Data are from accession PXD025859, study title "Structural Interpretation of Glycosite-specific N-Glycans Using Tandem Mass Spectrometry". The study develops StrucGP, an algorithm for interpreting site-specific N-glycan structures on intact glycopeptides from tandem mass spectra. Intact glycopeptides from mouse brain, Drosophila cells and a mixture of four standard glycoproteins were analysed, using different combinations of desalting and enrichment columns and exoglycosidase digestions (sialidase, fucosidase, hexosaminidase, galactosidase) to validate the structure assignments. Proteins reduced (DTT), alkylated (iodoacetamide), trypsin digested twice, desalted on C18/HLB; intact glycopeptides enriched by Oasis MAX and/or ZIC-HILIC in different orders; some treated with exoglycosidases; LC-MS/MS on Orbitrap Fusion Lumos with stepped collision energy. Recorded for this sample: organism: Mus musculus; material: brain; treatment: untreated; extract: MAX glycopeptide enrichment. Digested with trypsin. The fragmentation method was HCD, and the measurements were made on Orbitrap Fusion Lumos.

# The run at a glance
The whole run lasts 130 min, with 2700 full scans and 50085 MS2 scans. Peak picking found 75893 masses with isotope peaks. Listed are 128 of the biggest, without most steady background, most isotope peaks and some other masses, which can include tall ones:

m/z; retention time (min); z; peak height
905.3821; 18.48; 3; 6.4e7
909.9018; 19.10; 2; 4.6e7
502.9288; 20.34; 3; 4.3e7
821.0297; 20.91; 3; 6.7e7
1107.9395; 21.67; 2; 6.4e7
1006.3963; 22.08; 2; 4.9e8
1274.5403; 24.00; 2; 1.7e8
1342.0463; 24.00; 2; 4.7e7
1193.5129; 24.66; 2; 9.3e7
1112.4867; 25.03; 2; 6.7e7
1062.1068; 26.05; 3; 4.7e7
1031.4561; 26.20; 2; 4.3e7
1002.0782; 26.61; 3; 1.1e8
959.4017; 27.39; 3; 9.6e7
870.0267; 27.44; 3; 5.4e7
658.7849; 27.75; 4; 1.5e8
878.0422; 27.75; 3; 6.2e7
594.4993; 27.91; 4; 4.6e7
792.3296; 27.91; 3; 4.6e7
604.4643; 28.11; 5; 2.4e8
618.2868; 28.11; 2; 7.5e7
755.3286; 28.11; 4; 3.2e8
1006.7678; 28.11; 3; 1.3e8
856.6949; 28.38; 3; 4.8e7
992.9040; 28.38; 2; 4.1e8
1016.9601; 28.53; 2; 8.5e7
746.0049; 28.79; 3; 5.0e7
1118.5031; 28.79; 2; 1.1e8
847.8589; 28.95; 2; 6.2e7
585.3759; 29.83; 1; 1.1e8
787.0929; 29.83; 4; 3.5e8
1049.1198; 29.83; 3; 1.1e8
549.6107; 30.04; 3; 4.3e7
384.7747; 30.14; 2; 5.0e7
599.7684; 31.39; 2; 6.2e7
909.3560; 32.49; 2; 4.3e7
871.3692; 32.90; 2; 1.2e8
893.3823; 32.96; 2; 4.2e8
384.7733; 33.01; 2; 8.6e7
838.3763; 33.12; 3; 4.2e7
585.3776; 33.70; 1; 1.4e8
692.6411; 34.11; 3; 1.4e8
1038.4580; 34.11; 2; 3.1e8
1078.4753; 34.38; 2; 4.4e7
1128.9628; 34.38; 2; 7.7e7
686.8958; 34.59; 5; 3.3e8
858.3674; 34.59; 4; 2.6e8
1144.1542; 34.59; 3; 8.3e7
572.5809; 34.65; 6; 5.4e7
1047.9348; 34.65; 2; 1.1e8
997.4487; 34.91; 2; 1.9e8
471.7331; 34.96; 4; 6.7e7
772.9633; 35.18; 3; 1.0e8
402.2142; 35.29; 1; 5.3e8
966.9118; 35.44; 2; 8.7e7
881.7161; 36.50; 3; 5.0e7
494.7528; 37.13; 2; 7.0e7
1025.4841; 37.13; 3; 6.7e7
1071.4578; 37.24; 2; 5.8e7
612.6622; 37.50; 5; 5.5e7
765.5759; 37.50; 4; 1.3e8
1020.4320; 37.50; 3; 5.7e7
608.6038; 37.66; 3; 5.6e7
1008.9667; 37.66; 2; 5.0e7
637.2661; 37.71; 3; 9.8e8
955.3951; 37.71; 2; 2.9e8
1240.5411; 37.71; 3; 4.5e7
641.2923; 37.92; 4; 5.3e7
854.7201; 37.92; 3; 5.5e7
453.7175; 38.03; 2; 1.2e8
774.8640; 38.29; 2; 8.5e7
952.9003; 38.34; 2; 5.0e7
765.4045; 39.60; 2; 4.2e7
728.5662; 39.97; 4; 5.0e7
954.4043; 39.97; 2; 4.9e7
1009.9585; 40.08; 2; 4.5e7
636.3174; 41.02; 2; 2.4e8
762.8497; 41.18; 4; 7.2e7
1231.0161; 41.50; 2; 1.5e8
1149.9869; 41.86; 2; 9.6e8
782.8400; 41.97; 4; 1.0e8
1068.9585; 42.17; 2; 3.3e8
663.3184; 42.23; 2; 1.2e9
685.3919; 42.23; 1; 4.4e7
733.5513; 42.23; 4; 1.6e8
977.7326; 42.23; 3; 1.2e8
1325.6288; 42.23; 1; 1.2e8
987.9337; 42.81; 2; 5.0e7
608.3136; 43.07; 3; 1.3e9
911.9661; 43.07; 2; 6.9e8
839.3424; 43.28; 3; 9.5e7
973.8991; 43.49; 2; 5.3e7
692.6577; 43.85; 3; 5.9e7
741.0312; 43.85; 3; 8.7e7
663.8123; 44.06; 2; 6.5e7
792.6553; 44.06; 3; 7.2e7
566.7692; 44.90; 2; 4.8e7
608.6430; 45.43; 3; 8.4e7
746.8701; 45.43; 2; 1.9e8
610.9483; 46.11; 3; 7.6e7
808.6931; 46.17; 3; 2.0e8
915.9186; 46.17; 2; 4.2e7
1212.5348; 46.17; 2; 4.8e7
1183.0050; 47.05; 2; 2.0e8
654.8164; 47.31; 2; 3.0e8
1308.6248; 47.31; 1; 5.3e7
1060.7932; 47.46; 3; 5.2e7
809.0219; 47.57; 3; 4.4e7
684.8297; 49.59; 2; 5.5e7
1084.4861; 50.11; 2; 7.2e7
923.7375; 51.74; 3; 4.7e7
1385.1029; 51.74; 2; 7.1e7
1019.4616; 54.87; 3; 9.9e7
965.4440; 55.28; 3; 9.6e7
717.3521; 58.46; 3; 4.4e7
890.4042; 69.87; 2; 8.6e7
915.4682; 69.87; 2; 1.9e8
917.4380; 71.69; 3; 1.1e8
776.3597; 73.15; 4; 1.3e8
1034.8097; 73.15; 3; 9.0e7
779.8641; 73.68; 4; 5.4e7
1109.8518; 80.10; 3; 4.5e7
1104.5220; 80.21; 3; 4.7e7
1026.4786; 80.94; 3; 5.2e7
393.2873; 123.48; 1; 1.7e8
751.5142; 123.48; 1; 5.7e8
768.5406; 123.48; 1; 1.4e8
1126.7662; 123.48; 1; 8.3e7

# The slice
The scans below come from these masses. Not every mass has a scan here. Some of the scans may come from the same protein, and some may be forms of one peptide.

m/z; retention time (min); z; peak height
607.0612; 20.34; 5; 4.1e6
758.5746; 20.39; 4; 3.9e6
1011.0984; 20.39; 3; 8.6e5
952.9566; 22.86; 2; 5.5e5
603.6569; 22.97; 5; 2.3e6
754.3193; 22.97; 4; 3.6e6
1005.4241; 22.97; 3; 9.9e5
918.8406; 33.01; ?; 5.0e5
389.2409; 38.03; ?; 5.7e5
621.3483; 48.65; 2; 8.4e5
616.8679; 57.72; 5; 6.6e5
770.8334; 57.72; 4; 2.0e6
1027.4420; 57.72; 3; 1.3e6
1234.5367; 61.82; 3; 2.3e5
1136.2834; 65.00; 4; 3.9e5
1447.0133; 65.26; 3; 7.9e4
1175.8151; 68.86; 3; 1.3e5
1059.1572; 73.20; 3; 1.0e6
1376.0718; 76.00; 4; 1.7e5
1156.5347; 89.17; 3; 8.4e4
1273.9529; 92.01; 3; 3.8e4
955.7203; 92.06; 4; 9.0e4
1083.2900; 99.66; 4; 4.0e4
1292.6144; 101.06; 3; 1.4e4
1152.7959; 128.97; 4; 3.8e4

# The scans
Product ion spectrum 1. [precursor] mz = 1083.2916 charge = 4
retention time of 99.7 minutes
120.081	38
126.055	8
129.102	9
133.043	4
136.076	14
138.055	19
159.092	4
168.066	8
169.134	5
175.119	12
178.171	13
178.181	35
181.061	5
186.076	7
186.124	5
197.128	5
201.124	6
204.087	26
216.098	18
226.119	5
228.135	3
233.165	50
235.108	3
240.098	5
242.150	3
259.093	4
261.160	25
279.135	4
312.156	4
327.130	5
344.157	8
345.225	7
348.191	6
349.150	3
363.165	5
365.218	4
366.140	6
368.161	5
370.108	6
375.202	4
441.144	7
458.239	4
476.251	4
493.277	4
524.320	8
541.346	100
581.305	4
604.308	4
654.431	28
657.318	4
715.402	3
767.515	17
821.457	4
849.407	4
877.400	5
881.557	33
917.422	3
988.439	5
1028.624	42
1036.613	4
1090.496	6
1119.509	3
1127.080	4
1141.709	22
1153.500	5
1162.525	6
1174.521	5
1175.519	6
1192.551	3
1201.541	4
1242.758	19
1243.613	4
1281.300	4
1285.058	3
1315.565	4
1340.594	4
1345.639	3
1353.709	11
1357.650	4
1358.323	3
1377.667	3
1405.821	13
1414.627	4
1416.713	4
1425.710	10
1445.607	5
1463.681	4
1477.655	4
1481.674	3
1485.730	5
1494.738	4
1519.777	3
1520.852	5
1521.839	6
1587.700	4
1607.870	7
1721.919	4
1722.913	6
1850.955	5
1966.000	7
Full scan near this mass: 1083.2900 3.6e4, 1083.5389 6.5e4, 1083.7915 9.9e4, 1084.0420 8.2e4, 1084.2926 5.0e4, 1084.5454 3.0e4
Proposed sequence: LFSQQGYFLQMHPDGTIDGTKDENSDYTLFNLIPVGLR
Estimated confidence: almost certain, 99%
Annotation: {"y1": 175.119, "y3": 345.225, "y5": 541.346, "y6": 654.431, "y7": 767.515, "y8": 881.557, "y9": 1028.624, "y10": 1141.709, "y11": 1242.758, "y12": 1405.821, "y13": 1520.852, "y14": 1607.870, "y15": 1721.919, "y16": 1850.955, "y17": 1966.000, "y26++": 1425.710, "b2": 261.160, "b3": 348.191, "b4": 476.251, "b5": 604.308, "y5-NH3": 524.320, "y26-H2O++": 1416.713, "y27-NH3++": 1485.730, "b4-H2O": 458.239, "b12-NH3": 1463.681, "b16-NH3++": 917.422, "a2": 233.165, "internal-PV-CO": 169.134, "internal-PV": 197.128, "internal-SQ": 216.098, "internal-NL": 228.135, "internal-FS": 235.108, "internal-LQ": 242.150, "internal-SQQ": 344.157, "internal-QGY": 349.150, "internal-FSQ": 363.165, "internal-GYF": 368.161, "internal-LFN": 375.202, "immonium F": 120.081, "immonium Y": 136.076, "y15 M+1": 1722.913}

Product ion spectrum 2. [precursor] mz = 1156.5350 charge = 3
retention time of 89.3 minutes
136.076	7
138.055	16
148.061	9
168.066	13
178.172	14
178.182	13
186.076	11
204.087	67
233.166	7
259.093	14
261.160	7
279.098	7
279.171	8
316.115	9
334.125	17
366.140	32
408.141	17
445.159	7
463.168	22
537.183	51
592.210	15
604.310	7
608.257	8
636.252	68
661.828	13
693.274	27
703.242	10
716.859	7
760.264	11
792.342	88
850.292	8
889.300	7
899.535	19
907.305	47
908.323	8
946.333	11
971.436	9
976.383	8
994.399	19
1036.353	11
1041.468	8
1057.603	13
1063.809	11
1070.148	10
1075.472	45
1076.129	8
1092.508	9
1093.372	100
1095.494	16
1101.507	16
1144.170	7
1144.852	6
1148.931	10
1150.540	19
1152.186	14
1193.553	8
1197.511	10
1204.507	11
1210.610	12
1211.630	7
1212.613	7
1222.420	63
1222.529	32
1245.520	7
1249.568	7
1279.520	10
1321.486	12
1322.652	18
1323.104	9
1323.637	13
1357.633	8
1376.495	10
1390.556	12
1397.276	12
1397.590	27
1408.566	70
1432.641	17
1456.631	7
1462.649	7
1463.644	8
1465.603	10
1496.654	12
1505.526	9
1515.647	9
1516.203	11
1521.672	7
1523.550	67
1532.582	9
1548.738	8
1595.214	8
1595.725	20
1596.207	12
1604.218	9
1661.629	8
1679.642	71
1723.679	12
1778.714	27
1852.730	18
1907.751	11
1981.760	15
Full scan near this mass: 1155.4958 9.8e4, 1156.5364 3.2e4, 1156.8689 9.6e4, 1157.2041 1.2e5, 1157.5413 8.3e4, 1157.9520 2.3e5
Proposed sequence: LFSQQGYFLQMHPDGTIDGTKDENSDYTLF
Estimated confidence: about even, 60%
Annotation: {"y2": 279.171, "y25++": 1432.641, "y28++": 1604.218, "b2": 261.160, "b5": 604.310, "b10": 1212.613, "b28++": 1595.214, "a2": 233.166, "immonium Y": 136.076, "b28++ M+1": 1595.725}

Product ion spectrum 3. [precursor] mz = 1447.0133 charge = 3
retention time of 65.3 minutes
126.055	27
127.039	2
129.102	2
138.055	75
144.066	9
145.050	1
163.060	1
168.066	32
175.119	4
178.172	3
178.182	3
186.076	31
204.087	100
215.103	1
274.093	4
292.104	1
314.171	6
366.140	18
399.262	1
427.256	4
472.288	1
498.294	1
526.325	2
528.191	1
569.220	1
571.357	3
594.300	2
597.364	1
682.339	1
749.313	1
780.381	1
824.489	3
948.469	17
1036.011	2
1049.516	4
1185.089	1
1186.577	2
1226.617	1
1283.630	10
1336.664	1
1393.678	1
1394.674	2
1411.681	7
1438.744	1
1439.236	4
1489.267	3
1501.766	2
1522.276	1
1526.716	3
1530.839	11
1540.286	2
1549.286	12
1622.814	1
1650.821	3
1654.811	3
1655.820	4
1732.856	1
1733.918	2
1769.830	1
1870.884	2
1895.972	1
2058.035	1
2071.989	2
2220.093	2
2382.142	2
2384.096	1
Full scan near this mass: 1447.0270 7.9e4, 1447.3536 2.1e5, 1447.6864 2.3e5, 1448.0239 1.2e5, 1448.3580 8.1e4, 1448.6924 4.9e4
Proposed sequence: VDVIVANLTVTDKDQPHTPAWNAAYR plus an N-glycan near 1445 Da; its composition is open
Estimated confidence: highly likely, 90%
Annotation: {"y1": 175.119, "y5": 594.300, "y6": 780.381, "y8": 948.469, "y9": 1049.516, "y10": 1186.577, "y11": 1283.630, "y12": 1411.681, "y13": 1526.716, "y14": 1654.811, "y15": 1769.830, "y16": 1870.884, "y18++": 1036.011, "y21++": 1185.089, "b2": 215.103, "b3": 314.171, "b4": 427.256, "b5": 526.325, "b6": 597.364, "b8": 824.489, "y12-H2O": 1393.678, "y12-NH3": 1394.674, "a4": 399.262, "HexNAc fragment oxonium": 138.055, "HexNAc fragment oxonium": 144.066, "HexNAc-2H2O oxonium": 168.066, "HexNAc-H2O oxonium": 186.076, "HexNAc oxonium": 204.087, "HexHexNAc oxonium": 366.140, "Hex2HexNAc oxonium": 528.191, "Y1++": 1549.286, "Y2++": 1650.821, "y14 M+1": 1655.820}

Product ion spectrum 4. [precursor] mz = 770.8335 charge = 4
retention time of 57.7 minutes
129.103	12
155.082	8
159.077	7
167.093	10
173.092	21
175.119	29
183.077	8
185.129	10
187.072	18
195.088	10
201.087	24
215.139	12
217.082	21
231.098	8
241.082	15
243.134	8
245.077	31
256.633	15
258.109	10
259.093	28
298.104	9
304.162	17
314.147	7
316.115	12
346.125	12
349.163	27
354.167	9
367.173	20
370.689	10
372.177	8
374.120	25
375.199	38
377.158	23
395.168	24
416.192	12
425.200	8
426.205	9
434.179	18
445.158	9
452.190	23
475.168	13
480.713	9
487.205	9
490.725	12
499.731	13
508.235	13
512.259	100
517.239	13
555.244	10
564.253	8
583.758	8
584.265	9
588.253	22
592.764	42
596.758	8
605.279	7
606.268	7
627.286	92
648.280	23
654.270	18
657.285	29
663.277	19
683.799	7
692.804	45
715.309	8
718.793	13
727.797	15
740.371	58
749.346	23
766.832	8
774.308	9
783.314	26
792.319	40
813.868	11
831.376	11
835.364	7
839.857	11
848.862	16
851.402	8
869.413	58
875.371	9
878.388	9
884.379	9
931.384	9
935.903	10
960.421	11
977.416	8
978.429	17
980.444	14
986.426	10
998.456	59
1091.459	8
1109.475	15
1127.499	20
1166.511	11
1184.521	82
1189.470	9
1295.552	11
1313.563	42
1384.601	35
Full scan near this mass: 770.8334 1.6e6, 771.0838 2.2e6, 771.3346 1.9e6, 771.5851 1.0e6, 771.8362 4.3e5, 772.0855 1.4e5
Proposed sequence: EAGHGPGKDEMTDEELAEGEEEIDHAER
Estimated confidence: almost certain, 99%
Annotation: {"y1": 175.119, "y2": 304.162, "y3": 375.199, "y4": 512.259, "y4++": 256.633, "y5": 627.286, "y5++": 314.147, "y6": 740.371, "y6++": 370.689, "y7": 869.413, "y8": 998.456, "y8++": 499.731, "y9": 1127.499, "y9++": 564.253, "y10": 1184.521, "y10++": 592.764, "y11": 1313.563, "y11++": 657.285, "y12": 1384.601, "y12++": 692.804, "y13++": 749.346, "y14++": 813.868, "y15++": 878.388, "y16++": 935.903, "y17++": 986.426, "b2": 201.087, "b3": 258.109, "b4": 395.168, "b5": 452.190, "b7": 606.268, "b9++": 425.200, "b10": 978.429, "b11": 1109.475, "b11++": 555.244, "b13++": 663.277, "b14++": 727.797, "b15++": 792.319, "b16++": 848.862, "b17++": 884.379, "b19++": 977.416, "y7-H2O": 851.402, "y7-H2O++": 426.205, "y8-H2O": 980.444, "y8-H2O++": 490.725, "y10-H2O": 1166.511, "y10-H2O++": 583.758, "y11-H2O": 1295.552, "y11-H2O++": 648.280, "y12-H2O++": 683.799, "b2-H2O": 183.077, "b4-H2O": 377.158, "b5-H2O": 434.179, "b7-H2O": 588.253, "b9-H2O": 831.376, "b9-H2O++": 416.192, "b10-H2O": 960.421, "b10-H2O++": 480.713, "b11-H2O": 1091.459, "b12-H2O++": 596.758, "b13-H2O++": 654.270, "b14-H2O++": 718.793, "b15-H2O++": 783.314, "b16-H2O++": 839.857, "b17-H2O++": 875.371, "a2": 173.092, "a4": 367.173, "internal-GP": 155.082, "internal-EG-CO": 159.077, "internal-GH-CO": 167.093, "internal-LA": 185.129, "internal-EG": 187.072, "internal-GH": 195.088, "internal-EL-CO": 215.139, "internal-TD": 217.082, "internal-EE-CO": 231.098, "internal-EE-H2O": 241.082, "internal-EL": 243.134, "internal-DE": 245.077, "internal-EE": 259.093, "internal-EGE-H2O": 298.104, "internal-EGE": 316.115, "internal-TDE": 346.125, "internal-GHGP": 349.163, "internal-EEL-H2O": 354.167, "internal-EEL": 372.177, "internal-DEE": 374.120, "internal-EGEE": 445.158, "internal-TDEE": 475.168, "internal-DEEL": 487.205, "y10-H2O++ M+1": 584.265}

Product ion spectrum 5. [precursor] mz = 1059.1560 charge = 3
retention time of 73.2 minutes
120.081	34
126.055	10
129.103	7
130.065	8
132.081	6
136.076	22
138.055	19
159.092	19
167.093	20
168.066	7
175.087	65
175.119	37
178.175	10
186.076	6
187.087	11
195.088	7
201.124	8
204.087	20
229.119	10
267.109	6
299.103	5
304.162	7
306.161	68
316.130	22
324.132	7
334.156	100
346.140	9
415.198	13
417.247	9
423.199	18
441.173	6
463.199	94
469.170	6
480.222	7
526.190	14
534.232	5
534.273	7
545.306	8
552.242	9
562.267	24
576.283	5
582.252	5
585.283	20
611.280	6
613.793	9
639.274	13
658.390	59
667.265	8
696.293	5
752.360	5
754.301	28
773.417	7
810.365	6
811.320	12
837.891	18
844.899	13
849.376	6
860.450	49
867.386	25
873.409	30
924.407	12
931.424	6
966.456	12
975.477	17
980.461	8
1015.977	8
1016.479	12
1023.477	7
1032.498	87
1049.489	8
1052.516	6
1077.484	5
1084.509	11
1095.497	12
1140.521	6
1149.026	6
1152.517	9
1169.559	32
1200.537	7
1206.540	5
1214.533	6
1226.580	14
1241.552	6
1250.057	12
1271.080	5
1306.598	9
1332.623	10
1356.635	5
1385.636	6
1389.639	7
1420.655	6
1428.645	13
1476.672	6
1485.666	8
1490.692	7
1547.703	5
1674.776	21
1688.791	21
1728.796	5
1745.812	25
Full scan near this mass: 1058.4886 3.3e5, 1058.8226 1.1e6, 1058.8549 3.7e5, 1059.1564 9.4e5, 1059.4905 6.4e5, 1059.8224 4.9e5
Proposed sequence: FWEVISDEHGIDIAGNY[Phospho]C[Carbamidomethyl]GNASLQLER with an M+2 precursor
Estimated confidence: about even, 50%
Other candidates: FWEVISDEHGIDIAGNYC[Carbamidomethyl]GNAS[Phospho]LQLER with an M+2 precursor (about even, 40%)
Positional isomers that this scan does not fully resolve.
Annotation, taking the likeliest candidate: {"y1": 175.119, "y2": 304.162, "y3": 417.247, "y4": 545.306, "y5": 658.390, "b2": 334.156, "b3": 463.199, "b4": 562.267, "b10": 1200.537, "b12": 1428.645, "a2": 306.161, "a4": 534.273, "internal-EHG": 324.132, "internal-WEV": 415.198, "internal-HGID": 423.199, "internal-SDEH": 469.170, "immonium F": 120.081, "immonium Y": 136.076, "immonium W": 159.092}

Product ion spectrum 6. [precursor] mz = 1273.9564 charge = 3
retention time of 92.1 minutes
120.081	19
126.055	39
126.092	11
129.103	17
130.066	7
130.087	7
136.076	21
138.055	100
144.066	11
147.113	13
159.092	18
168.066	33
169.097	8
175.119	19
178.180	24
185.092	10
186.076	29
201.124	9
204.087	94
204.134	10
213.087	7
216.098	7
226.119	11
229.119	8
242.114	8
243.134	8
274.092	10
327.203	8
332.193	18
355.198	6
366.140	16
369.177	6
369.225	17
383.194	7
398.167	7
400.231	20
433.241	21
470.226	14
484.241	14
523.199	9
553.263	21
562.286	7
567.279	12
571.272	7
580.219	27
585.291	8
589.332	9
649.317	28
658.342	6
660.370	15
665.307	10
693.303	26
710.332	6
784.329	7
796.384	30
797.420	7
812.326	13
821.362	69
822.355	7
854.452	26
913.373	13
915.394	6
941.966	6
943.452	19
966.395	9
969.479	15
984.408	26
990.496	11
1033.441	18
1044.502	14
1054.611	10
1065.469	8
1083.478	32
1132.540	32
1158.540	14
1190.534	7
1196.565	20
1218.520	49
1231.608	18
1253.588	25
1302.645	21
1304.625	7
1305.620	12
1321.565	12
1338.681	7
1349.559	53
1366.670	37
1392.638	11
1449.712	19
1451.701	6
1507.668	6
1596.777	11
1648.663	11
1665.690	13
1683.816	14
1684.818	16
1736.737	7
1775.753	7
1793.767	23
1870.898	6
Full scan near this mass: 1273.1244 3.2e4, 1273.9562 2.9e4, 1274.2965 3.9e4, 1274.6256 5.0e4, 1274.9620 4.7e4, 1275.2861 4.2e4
Proposed sequence: VEMEDAHTAVIGLPSGLETWSFFAVYDGHAGSQVAK
Estimated confidence: almost certain, 99%
Annotation: {"y1": 147.113, "y6": 589.332, "y7": 660.370, "y9": 854.452, "y10": 969.479, "y11": 1132.540, "y12": 1231.608, "y13": 1302.645, "y14": 1449.712, "y15": 1596.777, "y16": 1683.816, "b2": 229.119, "b7": 812.326, "b8": 913.373, "b9": 984.408, "b10": 1083.478, "b11": 1196.565, "b12": 1253.588, "b13": 1366.670, "y1-H2O": 129.103, "y1-NH3": 130.087, "b9-H2O": 966.395, "b10-H2O": 1065.469, "a2": 201.124, "a7": 784.329, "a13": 1338.681, "internal-AGS": 216.098, "internal-PSG": 242.114, "internal-GLPS": 355.198, "internal-PSGLE": 484.241, "internal-PSGLET": 585.291, "immonium F": 120.081, "immonium Y": 136.076, "immonium W": 159.092, "y16 M+1": 1684.818}

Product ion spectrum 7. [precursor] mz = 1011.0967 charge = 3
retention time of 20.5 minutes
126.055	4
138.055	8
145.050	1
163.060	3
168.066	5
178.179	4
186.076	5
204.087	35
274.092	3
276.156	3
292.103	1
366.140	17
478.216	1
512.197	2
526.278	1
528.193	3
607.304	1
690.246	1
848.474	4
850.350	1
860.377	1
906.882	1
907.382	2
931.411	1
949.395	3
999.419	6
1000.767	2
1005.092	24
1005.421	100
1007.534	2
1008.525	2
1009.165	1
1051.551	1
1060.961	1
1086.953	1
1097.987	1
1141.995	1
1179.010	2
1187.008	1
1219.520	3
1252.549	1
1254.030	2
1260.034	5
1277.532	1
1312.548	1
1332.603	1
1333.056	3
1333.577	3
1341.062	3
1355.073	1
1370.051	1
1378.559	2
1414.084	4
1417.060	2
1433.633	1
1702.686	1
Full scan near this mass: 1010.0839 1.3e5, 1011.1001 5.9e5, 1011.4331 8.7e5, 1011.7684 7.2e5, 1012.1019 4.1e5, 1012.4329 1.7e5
Proposed sequence: QGHSDSHYSSHSSSNTLSSNASSAHSDEK
Estimated confidence: highly likely, 90%
Annotation: {"y2": 276.156, "y4": 478.216, "y8": 860.377, "y9": 931.411, "y12": 1219.520, "y13": 1332.603, "y14": 1433.633, "y22++": 1141.995, "y24++": 1254.030, "y26++": 1355.073, "y27+++": 949.395, "b16++": 850.350, "b17++": 906.882, "b25++": 1277.532, "b27++": 1378.559, "b26-NH3++": 1312.548, "b27-NH3++": 1370.051, "parent-H2O+++": 1005.092, "parent-NH3+++": 1005.421, "b17++ M+1": 907.382}

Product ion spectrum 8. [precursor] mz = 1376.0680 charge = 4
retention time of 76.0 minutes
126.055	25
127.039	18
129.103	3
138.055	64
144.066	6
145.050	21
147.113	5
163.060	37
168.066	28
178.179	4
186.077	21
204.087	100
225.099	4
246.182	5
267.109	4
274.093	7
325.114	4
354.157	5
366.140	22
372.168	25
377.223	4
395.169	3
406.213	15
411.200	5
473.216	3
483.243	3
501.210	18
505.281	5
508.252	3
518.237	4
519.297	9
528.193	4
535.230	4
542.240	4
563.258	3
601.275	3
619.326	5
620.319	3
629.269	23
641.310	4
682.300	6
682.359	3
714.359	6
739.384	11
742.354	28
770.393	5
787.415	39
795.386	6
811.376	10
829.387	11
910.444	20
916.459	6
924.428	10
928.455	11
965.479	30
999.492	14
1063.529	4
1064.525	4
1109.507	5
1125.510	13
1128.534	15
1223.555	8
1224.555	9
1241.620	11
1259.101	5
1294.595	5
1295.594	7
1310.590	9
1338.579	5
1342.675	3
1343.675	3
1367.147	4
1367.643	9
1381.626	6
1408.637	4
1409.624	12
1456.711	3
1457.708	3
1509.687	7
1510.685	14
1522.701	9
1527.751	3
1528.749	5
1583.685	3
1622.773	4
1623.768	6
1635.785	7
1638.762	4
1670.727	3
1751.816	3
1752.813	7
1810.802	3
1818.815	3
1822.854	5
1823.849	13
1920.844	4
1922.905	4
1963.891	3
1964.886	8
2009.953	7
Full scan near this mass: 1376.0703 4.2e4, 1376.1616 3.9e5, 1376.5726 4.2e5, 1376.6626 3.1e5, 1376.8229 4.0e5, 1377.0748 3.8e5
Proposed sequence: no peptide assigned

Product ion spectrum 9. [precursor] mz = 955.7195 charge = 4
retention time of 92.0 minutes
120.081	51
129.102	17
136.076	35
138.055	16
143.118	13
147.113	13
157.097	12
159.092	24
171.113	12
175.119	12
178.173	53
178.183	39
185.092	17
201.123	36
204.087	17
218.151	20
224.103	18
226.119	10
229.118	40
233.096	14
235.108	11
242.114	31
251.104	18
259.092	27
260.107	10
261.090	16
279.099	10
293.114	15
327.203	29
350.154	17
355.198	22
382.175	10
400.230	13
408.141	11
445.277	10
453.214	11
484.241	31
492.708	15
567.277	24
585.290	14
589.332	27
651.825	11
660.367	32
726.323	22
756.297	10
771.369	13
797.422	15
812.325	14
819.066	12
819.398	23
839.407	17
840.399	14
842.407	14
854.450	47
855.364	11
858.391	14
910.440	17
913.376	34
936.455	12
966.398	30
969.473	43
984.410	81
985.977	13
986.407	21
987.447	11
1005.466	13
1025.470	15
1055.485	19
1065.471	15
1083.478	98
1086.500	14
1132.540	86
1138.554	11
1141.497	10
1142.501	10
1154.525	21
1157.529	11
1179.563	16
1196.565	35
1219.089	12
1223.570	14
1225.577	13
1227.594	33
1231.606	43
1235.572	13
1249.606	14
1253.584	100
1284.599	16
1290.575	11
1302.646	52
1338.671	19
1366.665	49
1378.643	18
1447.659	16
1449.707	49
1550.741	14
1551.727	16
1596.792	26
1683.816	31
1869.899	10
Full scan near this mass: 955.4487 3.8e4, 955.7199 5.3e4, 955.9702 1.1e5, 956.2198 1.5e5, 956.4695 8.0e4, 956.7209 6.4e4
The same neutral mass as scan 6, in a different charge state and at about the same time. Recurring here: that scan's y9, y10, y11, y12, y13, y14, y15 and y16.
Proposed sequence: VEMEDAHTAVIGLPSGLETWSFFAVYDGHAGSQVAK
Estimated confidence: almost certain, 99%
Annotation: {"y1": 147.113, "y2": 218.151, "y4": 445.277, "y6": 589.332, "y7": 660.367, "y8": 797.422, "y9": 854.450, "y10": 969.473, "y11": 1132.540, "y12": 1231.606, "y13": 1302.646, "y13++": 651.825, "y14": 1449.707, "y15": 1596.792, "y16": 1683.816, "y16++": 842.407, "y17": 1869.899, "y18++": 985.977, "y23++": 1227.594, "b2": 229.118, "b7": 812.325, "b8": 913.376, "b9": 984.410, "b9++": 492.708, "b10": 1083.478, "b11": 1196.565, "b12": 1253.584, "b13": 1366.665, "b15": 1550.741, "y1-H2O": 129.102, "y23-NH3++": 1219.089, "b9-H2O": 966.398, "b10-H2O": 1065.471, "b12-H2O": 1235.572, "a2": 201.123, "a10": 1055.485, "a13": 1338.671, "internal-AV-CO": 143.118, "internal-PS-CO": 157.097, "internal-AV": 171.113, "internal-PS": 185.092, "internal-PSG-H2O": 224.103, "internal-EM-CO": 233.096, "internal-SF": 235.108, "internal-PSG": 242.114, "internal-YD-CO": 251.104, "internal-EM": 261.090, "internal-YD": 279.099, "internal-GLPS": 355.198, "internal-SFF": 382.175, "internal-SFFA": 453.214, "internal-PSGLE": 484.241, "internal-PSGLET": 585.290, "immonium F": 120.081, "immonium Y": 136.076, "immonium W": 159.092}

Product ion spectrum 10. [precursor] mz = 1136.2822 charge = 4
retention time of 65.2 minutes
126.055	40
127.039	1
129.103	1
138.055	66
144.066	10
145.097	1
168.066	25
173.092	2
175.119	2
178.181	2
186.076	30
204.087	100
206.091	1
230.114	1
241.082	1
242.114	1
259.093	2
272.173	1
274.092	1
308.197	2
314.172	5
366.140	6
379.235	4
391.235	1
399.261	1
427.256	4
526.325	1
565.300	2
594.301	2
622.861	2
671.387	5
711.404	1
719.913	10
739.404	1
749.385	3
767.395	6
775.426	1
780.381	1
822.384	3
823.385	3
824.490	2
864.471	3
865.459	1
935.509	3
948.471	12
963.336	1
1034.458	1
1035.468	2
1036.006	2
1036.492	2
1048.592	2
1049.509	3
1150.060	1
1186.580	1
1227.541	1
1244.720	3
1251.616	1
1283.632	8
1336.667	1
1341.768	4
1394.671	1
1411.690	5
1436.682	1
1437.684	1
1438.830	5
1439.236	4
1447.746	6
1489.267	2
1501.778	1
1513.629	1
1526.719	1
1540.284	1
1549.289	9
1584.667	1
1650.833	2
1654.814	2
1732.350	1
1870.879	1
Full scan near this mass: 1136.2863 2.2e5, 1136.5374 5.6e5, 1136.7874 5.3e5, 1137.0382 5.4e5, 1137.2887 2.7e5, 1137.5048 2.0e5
Proposed sequence: VDVIVANLTVTDKDQPHTPAWNAAYR plus an N-glycan near 1648 Da; its composition is open
Estimated confidence: highly likely, 90%
Annotation: {"y1": 175.119, "y5": 594.301, "y6": 780.381, "y8": 948.471, "y10": 1186.580, "y11": 1283.632, "y12": 1411.690, "y13": 1526.719, "y14": 1654.814, "y16": 1870.879, "y18++": 1036.006, "b3": 314.172, "b4": 427.256, "b5": 526.325, "b7": 711.404, "b8": 824.490, "y12-NH3": 1394.671, "a4": 399.261, "HexNAc fragment oxonium": 138.055, "HexNAc fragment oxonium": 144.066, "HexNAc-2H2O oxonium": 168.066, "HexNAc-H2O oxonium": 186.076, "HexNAc oxonium": 204.087, "HexHexNAc oxonium": 366.140, "Y0++": 1447.746, "Y1++": 1549.289, "Y2++": 1650.833}

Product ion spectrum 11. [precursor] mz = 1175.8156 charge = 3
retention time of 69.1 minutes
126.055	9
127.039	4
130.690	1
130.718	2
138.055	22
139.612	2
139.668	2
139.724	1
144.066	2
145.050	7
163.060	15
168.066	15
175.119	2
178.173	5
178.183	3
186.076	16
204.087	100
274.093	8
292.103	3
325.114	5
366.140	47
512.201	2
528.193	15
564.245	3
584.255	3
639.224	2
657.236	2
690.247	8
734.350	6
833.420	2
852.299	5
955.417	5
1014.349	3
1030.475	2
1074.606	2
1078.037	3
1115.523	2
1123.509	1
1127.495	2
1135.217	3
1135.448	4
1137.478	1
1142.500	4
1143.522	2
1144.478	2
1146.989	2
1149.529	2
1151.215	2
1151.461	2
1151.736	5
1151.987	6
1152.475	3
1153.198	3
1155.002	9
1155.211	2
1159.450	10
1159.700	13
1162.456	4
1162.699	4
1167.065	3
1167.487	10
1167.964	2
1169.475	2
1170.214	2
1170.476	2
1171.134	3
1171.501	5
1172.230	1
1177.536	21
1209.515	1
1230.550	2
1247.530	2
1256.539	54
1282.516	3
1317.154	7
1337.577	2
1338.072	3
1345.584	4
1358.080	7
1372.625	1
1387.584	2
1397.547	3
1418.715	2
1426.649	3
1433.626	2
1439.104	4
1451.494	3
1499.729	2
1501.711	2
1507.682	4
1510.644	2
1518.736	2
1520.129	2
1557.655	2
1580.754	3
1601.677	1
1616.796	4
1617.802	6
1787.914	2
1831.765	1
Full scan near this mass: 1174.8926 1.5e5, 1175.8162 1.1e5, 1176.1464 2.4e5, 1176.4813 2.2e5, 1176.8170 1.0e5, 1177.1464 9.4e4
Proposed sequence: NVTYGTYLDDPDPDDGFNYK, glycosylated (about 1216 Da of glycan, composition uncertain)
Estimated confidence: highly likely, 90%
Annotation: {"y8": 955.417, "y10": 1167.487, "y10++": 584.255, "y11": 1282.516, "y12": 1397.547, "y13": 1510.644, "y16": 1831.765, "b10": 1142.500, "b12-NH3": 1337.577, "b13-H2O": 1433.626, "HexNAc fragment oxonium": 138.055, "HexNAc fragment oxonium": 144.066, "HexNAc-2H2O oxonium": 168.066, "HexNAc-H2O oxonium": 186.076, "HexNAc oxonium": 204.087, "HexHexNAc oxonium": 366.140, "Hex2HexNAc oxonium": 528.193, "Y0++": 1155.002, "Y1++": 1256.539, "Y2++": 1358.080, "Y3++": 1439.104, "Y4++": 1520.129}

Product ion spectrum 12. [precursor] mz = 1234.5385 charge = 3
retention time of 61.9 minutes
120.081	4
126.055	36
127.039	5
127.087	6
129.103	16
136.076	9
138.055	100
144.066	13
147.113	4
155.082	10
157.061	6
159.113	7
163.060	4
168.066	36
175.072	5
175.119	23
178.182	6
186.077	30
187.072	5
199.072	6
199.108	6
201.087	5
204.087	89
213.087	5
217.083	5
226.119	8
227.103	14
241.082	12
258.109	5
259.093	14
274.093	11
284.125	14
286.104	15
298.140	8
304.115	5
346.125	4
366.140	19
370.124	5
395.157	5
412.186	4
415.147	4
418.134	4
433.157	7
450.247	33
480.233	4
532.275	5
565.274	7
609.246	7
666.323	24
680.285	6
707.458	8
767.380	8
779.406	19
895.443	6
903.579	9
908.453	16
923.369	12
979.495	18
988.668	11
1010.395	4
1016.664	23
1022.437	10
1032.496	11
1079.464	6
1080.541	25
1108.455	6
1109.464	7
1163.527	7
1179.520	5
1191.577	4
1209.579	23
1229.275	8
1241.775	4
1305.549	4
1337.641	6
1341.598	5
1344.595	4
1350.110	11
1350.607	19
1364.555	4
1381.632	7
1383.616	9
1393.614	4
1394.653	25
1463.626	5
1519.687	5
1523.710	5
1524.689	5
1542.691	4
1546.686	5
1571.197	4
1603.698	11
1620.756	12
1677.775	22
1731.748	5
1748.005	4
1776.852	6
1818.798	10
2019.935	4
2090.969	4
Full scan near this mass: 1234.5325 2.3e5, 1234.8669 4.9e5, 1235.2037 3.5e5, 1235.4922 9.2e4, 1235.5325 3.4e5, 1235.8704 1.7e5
Proposed sequence: SSEEEGPEASPGGMHEAGGEVGPEGQETAEITDFQR
Estimated confidence: almost certain, 99%
Annotation: {"y1": 175.119, "y3": 450.247, "y4": 565.274, "y5": 666.323, "y6": 779.406, "y7": 908.453, "y8": 979.495, "y9": 1080.541, "y10": 1209.579, "y11": 1337.641, "y12": 1394.653, "y13": 1523.710, "y14": 1620.756, "y15": 1677.775, "y16": 1776.852, "y19": 2019.935, "y20": 2090.969, "y26++": 1350.110, "y27++": 1393.614, "b2": 175.072, "b3": 304.115, "b4": 433.157, "y10-H2O": 1191.577, "y26-NH3++": 1341.598, "b2-H2O": 157.061, "b3-H2O": 286.104, "b4-H2O": 415.147, "internal-EAG": 258.109, "internal-EGP": 284.125, "internal-PEA": 298.140, "internal-SEE": 346.125, "internal-PEGQ": 412.186, "internal-PGGMHE": 609.246, "immonium F": 120.081, "y26++ M+1": 1350.607}

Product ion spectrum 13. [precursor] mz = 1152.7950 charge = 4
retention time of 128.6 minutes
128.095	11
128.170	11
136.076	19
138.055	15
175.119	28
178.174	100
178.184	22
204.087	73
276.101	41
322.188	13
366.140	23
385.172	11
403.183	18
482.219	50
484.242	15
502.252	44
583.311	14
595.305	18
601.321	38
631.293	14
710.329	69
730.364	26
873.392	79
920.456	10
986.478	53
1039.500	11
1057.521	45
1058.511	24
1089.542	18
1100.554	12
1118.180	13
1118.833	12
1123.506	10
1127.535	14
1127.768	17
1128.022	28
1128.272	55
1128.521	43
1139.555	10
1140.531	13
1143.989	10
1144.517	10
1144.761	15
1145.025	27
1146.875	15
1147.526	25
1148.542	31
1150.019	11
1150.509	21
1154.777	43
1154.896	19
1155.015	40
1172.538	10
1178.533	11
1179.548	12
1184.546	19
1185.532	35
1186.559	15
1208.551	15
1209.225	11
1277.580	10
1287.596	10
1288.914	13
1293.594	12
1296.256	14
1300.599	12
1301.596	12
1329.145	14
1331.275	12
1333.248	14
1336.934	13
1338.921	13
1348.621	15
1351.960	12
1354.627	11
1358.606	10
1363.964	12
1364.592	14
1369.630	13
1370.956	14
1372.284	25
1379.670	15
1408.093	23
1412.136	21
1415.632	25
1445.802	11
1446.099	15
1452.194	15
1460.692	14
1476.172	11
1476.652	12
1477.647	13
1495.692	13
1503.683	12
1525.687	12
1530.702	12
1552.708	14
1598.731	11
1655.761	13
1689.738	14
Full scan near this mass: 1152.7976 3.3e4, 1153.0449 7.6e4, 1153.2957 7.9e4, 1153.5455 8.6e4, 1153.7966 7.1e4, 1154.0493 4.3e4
Proposed sequence: VSDTVVEPYNATLSIHQLVENTDETYC[Carbamidomethyl]IDNEALYDIC[Carbamidomethyl]FR with an M+1 precursor
Estimated confidence: more likely than not, 80%
Other candidates: VSDTVVEPYNAILSIHQLIENTDETFC[Trioxidation]IDNEALYDIC[Carbamidomethyl]FR (less likely, 5%)
More than one peptide fits the precursor and some of the fragments.
Annotation, taking the likeliest candidate: {"y1": 175.119, "y2": 322.188, "y3": 482.219, "y4": 595.305, "y5": 710.329, "y6": 873.392, "y7": 986.478, "y8": 1057.521, "y9": 1186.559, "y10": 1300.599, "y11": 1415.632, "y38++++": 1127.768, "b4": 403.183, "b5": 502.252, "b6": 601.321, "b7": 730.364, "y8-H2O": 1039.500, "b4-H2O": 385.172, "b5-H2O": 484.242, "b6-H2O": 583.311, "immonium Y": 136.076, "y38++++ M+1": 1128.022, "y38++++ M+2": 1128.272, "y38++++ M+3": 1128.521, "y10 M+1": 1301.596}

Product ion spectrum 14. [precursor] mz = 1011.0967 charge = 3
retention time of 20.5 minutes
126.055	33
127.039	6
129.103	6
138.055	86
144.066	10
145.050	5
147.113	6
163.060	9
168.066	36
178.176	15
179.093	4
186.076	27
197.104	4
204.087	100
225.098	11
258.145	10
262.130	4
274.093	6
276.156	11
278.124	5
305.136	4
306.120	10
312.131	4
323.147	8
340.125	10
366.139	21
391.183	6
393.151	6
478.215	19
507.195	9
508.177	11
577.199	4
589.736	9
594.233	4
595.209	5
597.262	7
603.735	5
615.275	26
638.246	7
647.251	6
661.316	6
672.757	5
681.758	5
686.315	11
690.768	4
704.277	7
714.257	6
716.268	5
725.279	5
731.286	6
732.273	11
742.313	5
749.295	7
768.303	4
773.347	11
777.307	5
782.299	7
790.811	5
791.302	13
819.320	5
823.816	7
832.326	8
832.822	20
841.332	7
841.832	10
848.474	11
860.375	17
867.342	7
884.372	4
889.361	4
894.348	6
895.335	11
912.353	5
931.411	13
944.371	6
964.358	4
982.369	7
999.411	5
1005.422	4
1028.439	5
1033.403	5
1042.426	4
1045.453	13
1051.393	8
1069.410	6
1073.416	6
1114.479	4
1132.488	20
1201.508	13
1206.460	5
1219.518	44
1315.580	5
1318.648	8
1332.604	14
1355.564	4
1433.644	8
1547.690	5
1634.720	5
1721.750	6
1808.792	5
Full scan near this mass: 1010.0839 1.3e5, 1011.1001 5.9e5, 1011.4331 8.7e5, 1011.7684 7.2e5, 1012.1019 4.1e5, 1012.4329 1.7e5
The same precursor as scan 7 and at about the same time. Recurring here: scan 7's y2, y4, y8, y9, y12, y13 and y14.
Proposed sequence: QGHSDSHYSSHSSSNTLSSNASSAHSDEK
Estimated confidence: almost certain, 99%
Annotation: {"y1": 147.113, "y2": 276.156, "y3": 391.183, "y4": 478.215, "y5": 615.275, "y6": 686.315, "y7": 773.347, "y8": 860.375, "y9": 931.411, "y10": 1045.453, "y11": 1132.488, "y12": 1219.518, "y13": 1332.604, "y14": 1433.644, "y15": 1547.690, "y16": 1634.720, "y17": 1721.750, "y18": 1808.792, "b3": 323.147, "b7": 749.295, "b8": 912.353, "y1-H2O": 129.103, "y2-H2O": 258.145, "y5-H2O": 597.262, "y10-NH3": 1028.439, "y11-H2O": 1114.479, "y12-H2O": 1201.508, "y13-NH3": 1315.580, "b3-H2O": 305.136, "b3-NH3": 306.120, "b4-NH3": 393.151, "b5-H2O": 507.195, "b5-NH3": 508.177, "b6-H2O": 594.233, "b6-NH3": 595.209, "b7-H2O": 731.286, "b7-NH3": 732.273, "b8-H2O": 894.348, "b8-NH3": 895.335, "b9-NH3": 982.369, "b11-NH3": 1206.460, "b11-NH3++": 603.735, "b12-NH3++": 647.251, "b13-NH3++": 690.768, "b15-H2O++": 790.811, "b15-NH3++": 791.302, "b16-H2O++": 841.332, "b16-NH3++": 841.832, "b20-NH3++": 1042.426, "parent-NH3+++": 1005.422, "internal-HS-CO": 197.104, "internal-HS": 225.098, "internal-SSH": 312.131, "internal-HSD": 340.125}

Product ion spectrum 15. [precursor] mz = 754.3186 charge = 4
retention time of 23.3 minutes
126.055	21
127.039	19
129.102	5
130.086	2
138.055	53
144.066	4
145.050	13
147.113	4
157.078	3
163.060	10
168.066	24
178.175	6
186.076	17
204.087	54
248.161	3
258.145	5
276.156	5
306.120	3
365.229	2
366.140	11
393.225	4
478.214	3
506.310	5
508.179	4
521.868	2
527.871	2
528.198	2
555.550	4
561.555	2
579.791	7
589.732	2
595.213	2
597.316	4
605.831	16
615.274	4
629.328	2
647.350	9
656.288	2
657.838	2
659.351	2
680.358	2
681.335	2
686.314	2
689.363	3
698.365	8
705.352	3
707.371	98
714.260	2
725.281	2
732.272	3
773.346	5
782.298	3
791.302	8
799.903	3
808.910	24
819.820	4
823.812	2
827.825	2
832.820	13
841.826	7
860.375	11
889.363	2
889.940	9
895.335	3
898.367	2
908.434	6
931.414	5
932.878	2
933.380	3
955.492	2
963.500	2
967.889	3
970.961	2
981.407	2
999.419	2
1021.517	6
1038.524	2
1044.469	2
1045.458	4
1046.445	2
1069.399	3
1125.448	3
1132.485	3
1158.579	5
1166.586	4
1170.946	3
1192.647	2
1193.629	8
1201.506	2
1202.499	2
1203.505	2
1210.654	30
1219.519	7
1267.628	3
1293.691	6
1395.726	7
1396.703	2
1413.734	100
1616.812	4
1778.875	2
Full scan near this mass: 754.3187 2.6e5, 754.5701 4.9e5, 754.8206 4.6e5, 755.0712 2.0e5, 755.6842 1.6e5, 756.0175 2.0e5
Compared with scan 7, the neutral mass is about 17.02 Da lighter. Shared peaks include that scan's y2, y4, y8, y9 and y12. Moved by the same mass, divided by the ion's charge: scan 7's b16++ to 841.826, b17++ to 898.367.
Proposed sequence: [Gln->pyro-Glu]-QGHSDSHYSSHSSSNTLSSNASSAHSDEK
Estimated confidence: almost certain, 99%
Annotation: {"y1": 147.113, "y2": 276.156, "y4": 478.214, "y5": 615.274, "y6": 686.314, "y7": 773.346, "y8": 860.375, "y9": 931.414, "y10": 1045.458, "y11": 1132.485, "y12": 1219.519, "b3": 306.120, "b5": 508.179, "b6": 595.213, "b7": 732.272, "b8": 895.335, "b10": 1069.399, "b15++": 791.302, "b15+++": 527.871, "b16++": 841.826, "b16+++": 561.555, "b17++": 898.367, "y1-H2O": 129.102, "y1-NH3": 130.086, "y2-H2O": 258.145, "y12-H2O": 1201.506, "y12-NH3": 1202.499, "b3-NH3++": 145.050, "b7-H2O": 714.260, "b14-H2O++": 725.281, "b15-H2O++": 782.298, "b16-H2O++": 832.820, "b17-H2O++": 889.363, "b18-H2O++": 932.878, "b18-H2O++ M+1": 933.380, "y12-NH3 M+1": 1203.505}

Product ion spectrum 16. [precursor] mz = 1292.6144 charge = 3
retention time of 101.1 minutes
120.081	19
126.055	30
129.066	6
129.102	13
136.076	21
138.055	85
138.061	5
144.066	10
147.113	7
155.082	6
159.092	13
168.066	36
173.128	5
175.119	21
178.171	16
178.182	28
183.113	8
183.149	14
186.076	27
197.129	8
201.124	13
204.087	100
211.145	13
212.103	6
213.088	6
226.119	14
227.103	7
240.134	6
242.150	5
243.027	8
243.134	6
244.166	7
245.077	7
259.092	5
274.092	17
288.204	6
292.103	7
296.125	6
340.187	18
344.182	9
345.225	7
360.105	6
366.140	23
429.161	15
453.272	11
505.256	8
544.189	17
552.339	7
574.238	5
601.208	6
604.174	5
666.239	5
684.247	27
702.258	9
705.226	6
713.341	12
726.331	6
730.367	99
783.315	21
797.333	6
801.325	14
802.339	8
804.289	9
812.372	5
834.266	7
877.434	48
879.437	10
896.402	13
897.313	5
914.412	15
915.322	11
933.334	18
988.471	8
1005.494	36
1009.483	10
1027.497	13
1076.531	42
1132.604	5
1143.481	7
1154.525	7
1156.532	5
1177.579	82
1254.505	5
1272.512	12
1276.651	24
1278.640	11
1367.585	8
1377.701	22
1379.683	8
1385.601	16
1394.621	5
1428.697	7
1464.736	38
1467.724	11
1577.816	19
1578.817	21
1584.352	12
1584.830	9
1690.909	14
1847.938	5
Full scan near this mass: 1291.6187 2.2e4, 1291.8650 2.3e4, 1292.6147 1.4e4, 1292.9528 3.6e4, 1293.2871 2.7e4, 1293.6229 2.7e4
Proposed sequence: VTEDEN[Deamidated]DEPIEIPSEDDGTVLLSTVTAQFPGAC[Carbamidomethyl]GLR
Estimated confidence: highly likely, 95%
Annotation: {"y1": 175.119, "y2": 288.204, "y3": 345.225, "y4": 505.256, "y7": 730.367, "y8": 877.434, "y9": 1005.494, "y10": 1076.531, "y11": 1177.579, "y12": 1276.651, "y13": 1377.701, "y14": 1464.736, "y15": 1577.816, "y16": 1690.909, "b2": 201.124, "b5": 574.238, "b7": 804.289, "b8": 933.334, "b10": 1143.481, "b11": 1272.512, "b12": 1385.601, "y7-NH3": 713.341, "y9-NH3": 988.471, "b2-H2O": 183.113, "b8-H2O": 915.322, "b11-H2O": 1254.505, "b12-H2O": 1367.585, "a2": 173.128, "internal-PGA": 226.119, "internal-EPI": 340.187, "internal-DEN[Deamidated]": 360.105, "internal-PSED": 429.161, "internal-PIEI": 453.272, "internal-PSEDD": 544.189, "internal-PSEDDG": 601.208, "immonium F": 120.081, "y15 M+1": 1578.817}

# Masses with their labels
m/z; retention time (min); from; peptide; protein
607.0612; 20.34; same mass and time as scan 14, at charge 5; QGHSDSHYSSHSSSNTLSSNASSAHSDEK; Sipa1l1
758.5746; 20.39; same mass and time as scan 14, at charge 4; QGHSDSHYSSHSSSNTLSSNASSAHSDEK; Sipa1l1
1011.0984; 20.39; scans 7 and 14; QGHSDSHYSSHSSSNTLSSNASSAHSDEK; Sipa1l1
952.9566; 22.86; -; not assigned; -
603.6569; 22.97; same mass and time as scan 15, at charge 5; [Gln->pyro-Glu]-QGHSDSHYSSHSSSNTLSSNASSAHSDEK; Sipa1l1
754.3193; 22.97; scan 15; [Gln->pyro-Glu]-QGHSDSHYSSHSSSNTLSSNASSAHSDEK; Sipa1l1
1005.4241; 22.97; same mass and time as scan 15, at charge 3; [Gln->pyro-Glu]-QGHSDSHYSSHSSSNTLSSNASSAHSDEK; Sipa1l1
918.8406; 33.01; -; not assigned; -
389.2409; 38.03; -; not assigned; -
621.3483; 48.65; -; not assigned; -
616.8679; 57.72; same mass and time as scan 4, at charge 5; EAGHGPGKDEMTDEELAEGEEEIDHAER; a variant or close relative of Atp2b2
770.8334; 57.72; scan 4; EAGHGPGKDEMTDEELAEGEEEIDHAER; a variant or close relative of Atp2b2
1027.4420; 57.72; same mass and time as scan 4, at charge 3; EAGHGPGKDEMTDEELAEGEEEIDHAER; a variant or close relative of Atp2b2
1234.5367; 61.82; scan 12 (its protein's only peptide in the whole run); SSEEEGPEASPGGMHEAGGEVGPEGQETAEITDFQR; Ccdc9 (rests on one peptide)
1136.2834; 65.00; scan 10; VDVIVANLTVTDKDQPHTPAWNAAYR plus an N-glycan near 1648 Da; its composition is open; Cdh2
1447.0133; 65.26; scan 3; VDVIVANLTVTDKDQPHTPAWNAAYR carrying about 1445 Da of N-glycan of unsettled composition; Cdh2
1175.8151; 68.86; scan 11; NVTYGTYLDDPDPDDGFNYK carrying about 1216 Da of N-glycan of unsettled composition; CALU
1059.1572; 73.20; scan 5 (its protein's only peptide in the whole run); FWEVISDEHGIDIAGNY[Phospho]C[Carbamidomethyl]GNASLQLER with an M+2 precursor (site uncertain); Tubulin beta-6 chain (P09207) (rests on one peptide)
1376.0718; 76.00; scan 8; not assigned; -
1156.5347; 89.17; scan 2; LFSQQGYFLQMHPDGTIDGTKDENSDYTLF (uncertain); Fgf12, if the peptide is right
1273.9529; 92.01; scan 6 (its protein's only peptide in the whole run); VEMEDAHTAVIGLPSGLETWSFFAVYDGHAGSQVAK; Ppm1a (rests on one peptide)
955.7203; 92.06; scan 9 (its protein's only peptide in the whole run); VEMEDAHTAVIGLPSGLETWSFFAVYDGHAGSQVAK; Ppm1a (rests on one peptide)
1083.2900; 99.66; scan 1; LFSQQGYFLQMHPDGTIDGTKDENSDYTLFNLIPVGLR; Fgf12
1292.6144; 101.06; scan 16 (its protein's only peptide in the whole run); VTEDEN[Deamidated]DEPIEIPSEDDGTVLLSTVTAQFPGAC[Carbamidomethyl]GLR; Tardbp (rests on one peptide)
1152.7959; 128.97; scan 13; VSDTVVEPYNATLSIHQLVENTDETYC[Carbamidomethyl]IDNEALYDIC[Carbamidomethyl]FR with an M+1 precursor (uncertain); Tubb3 (or a close relative), if the peptide is right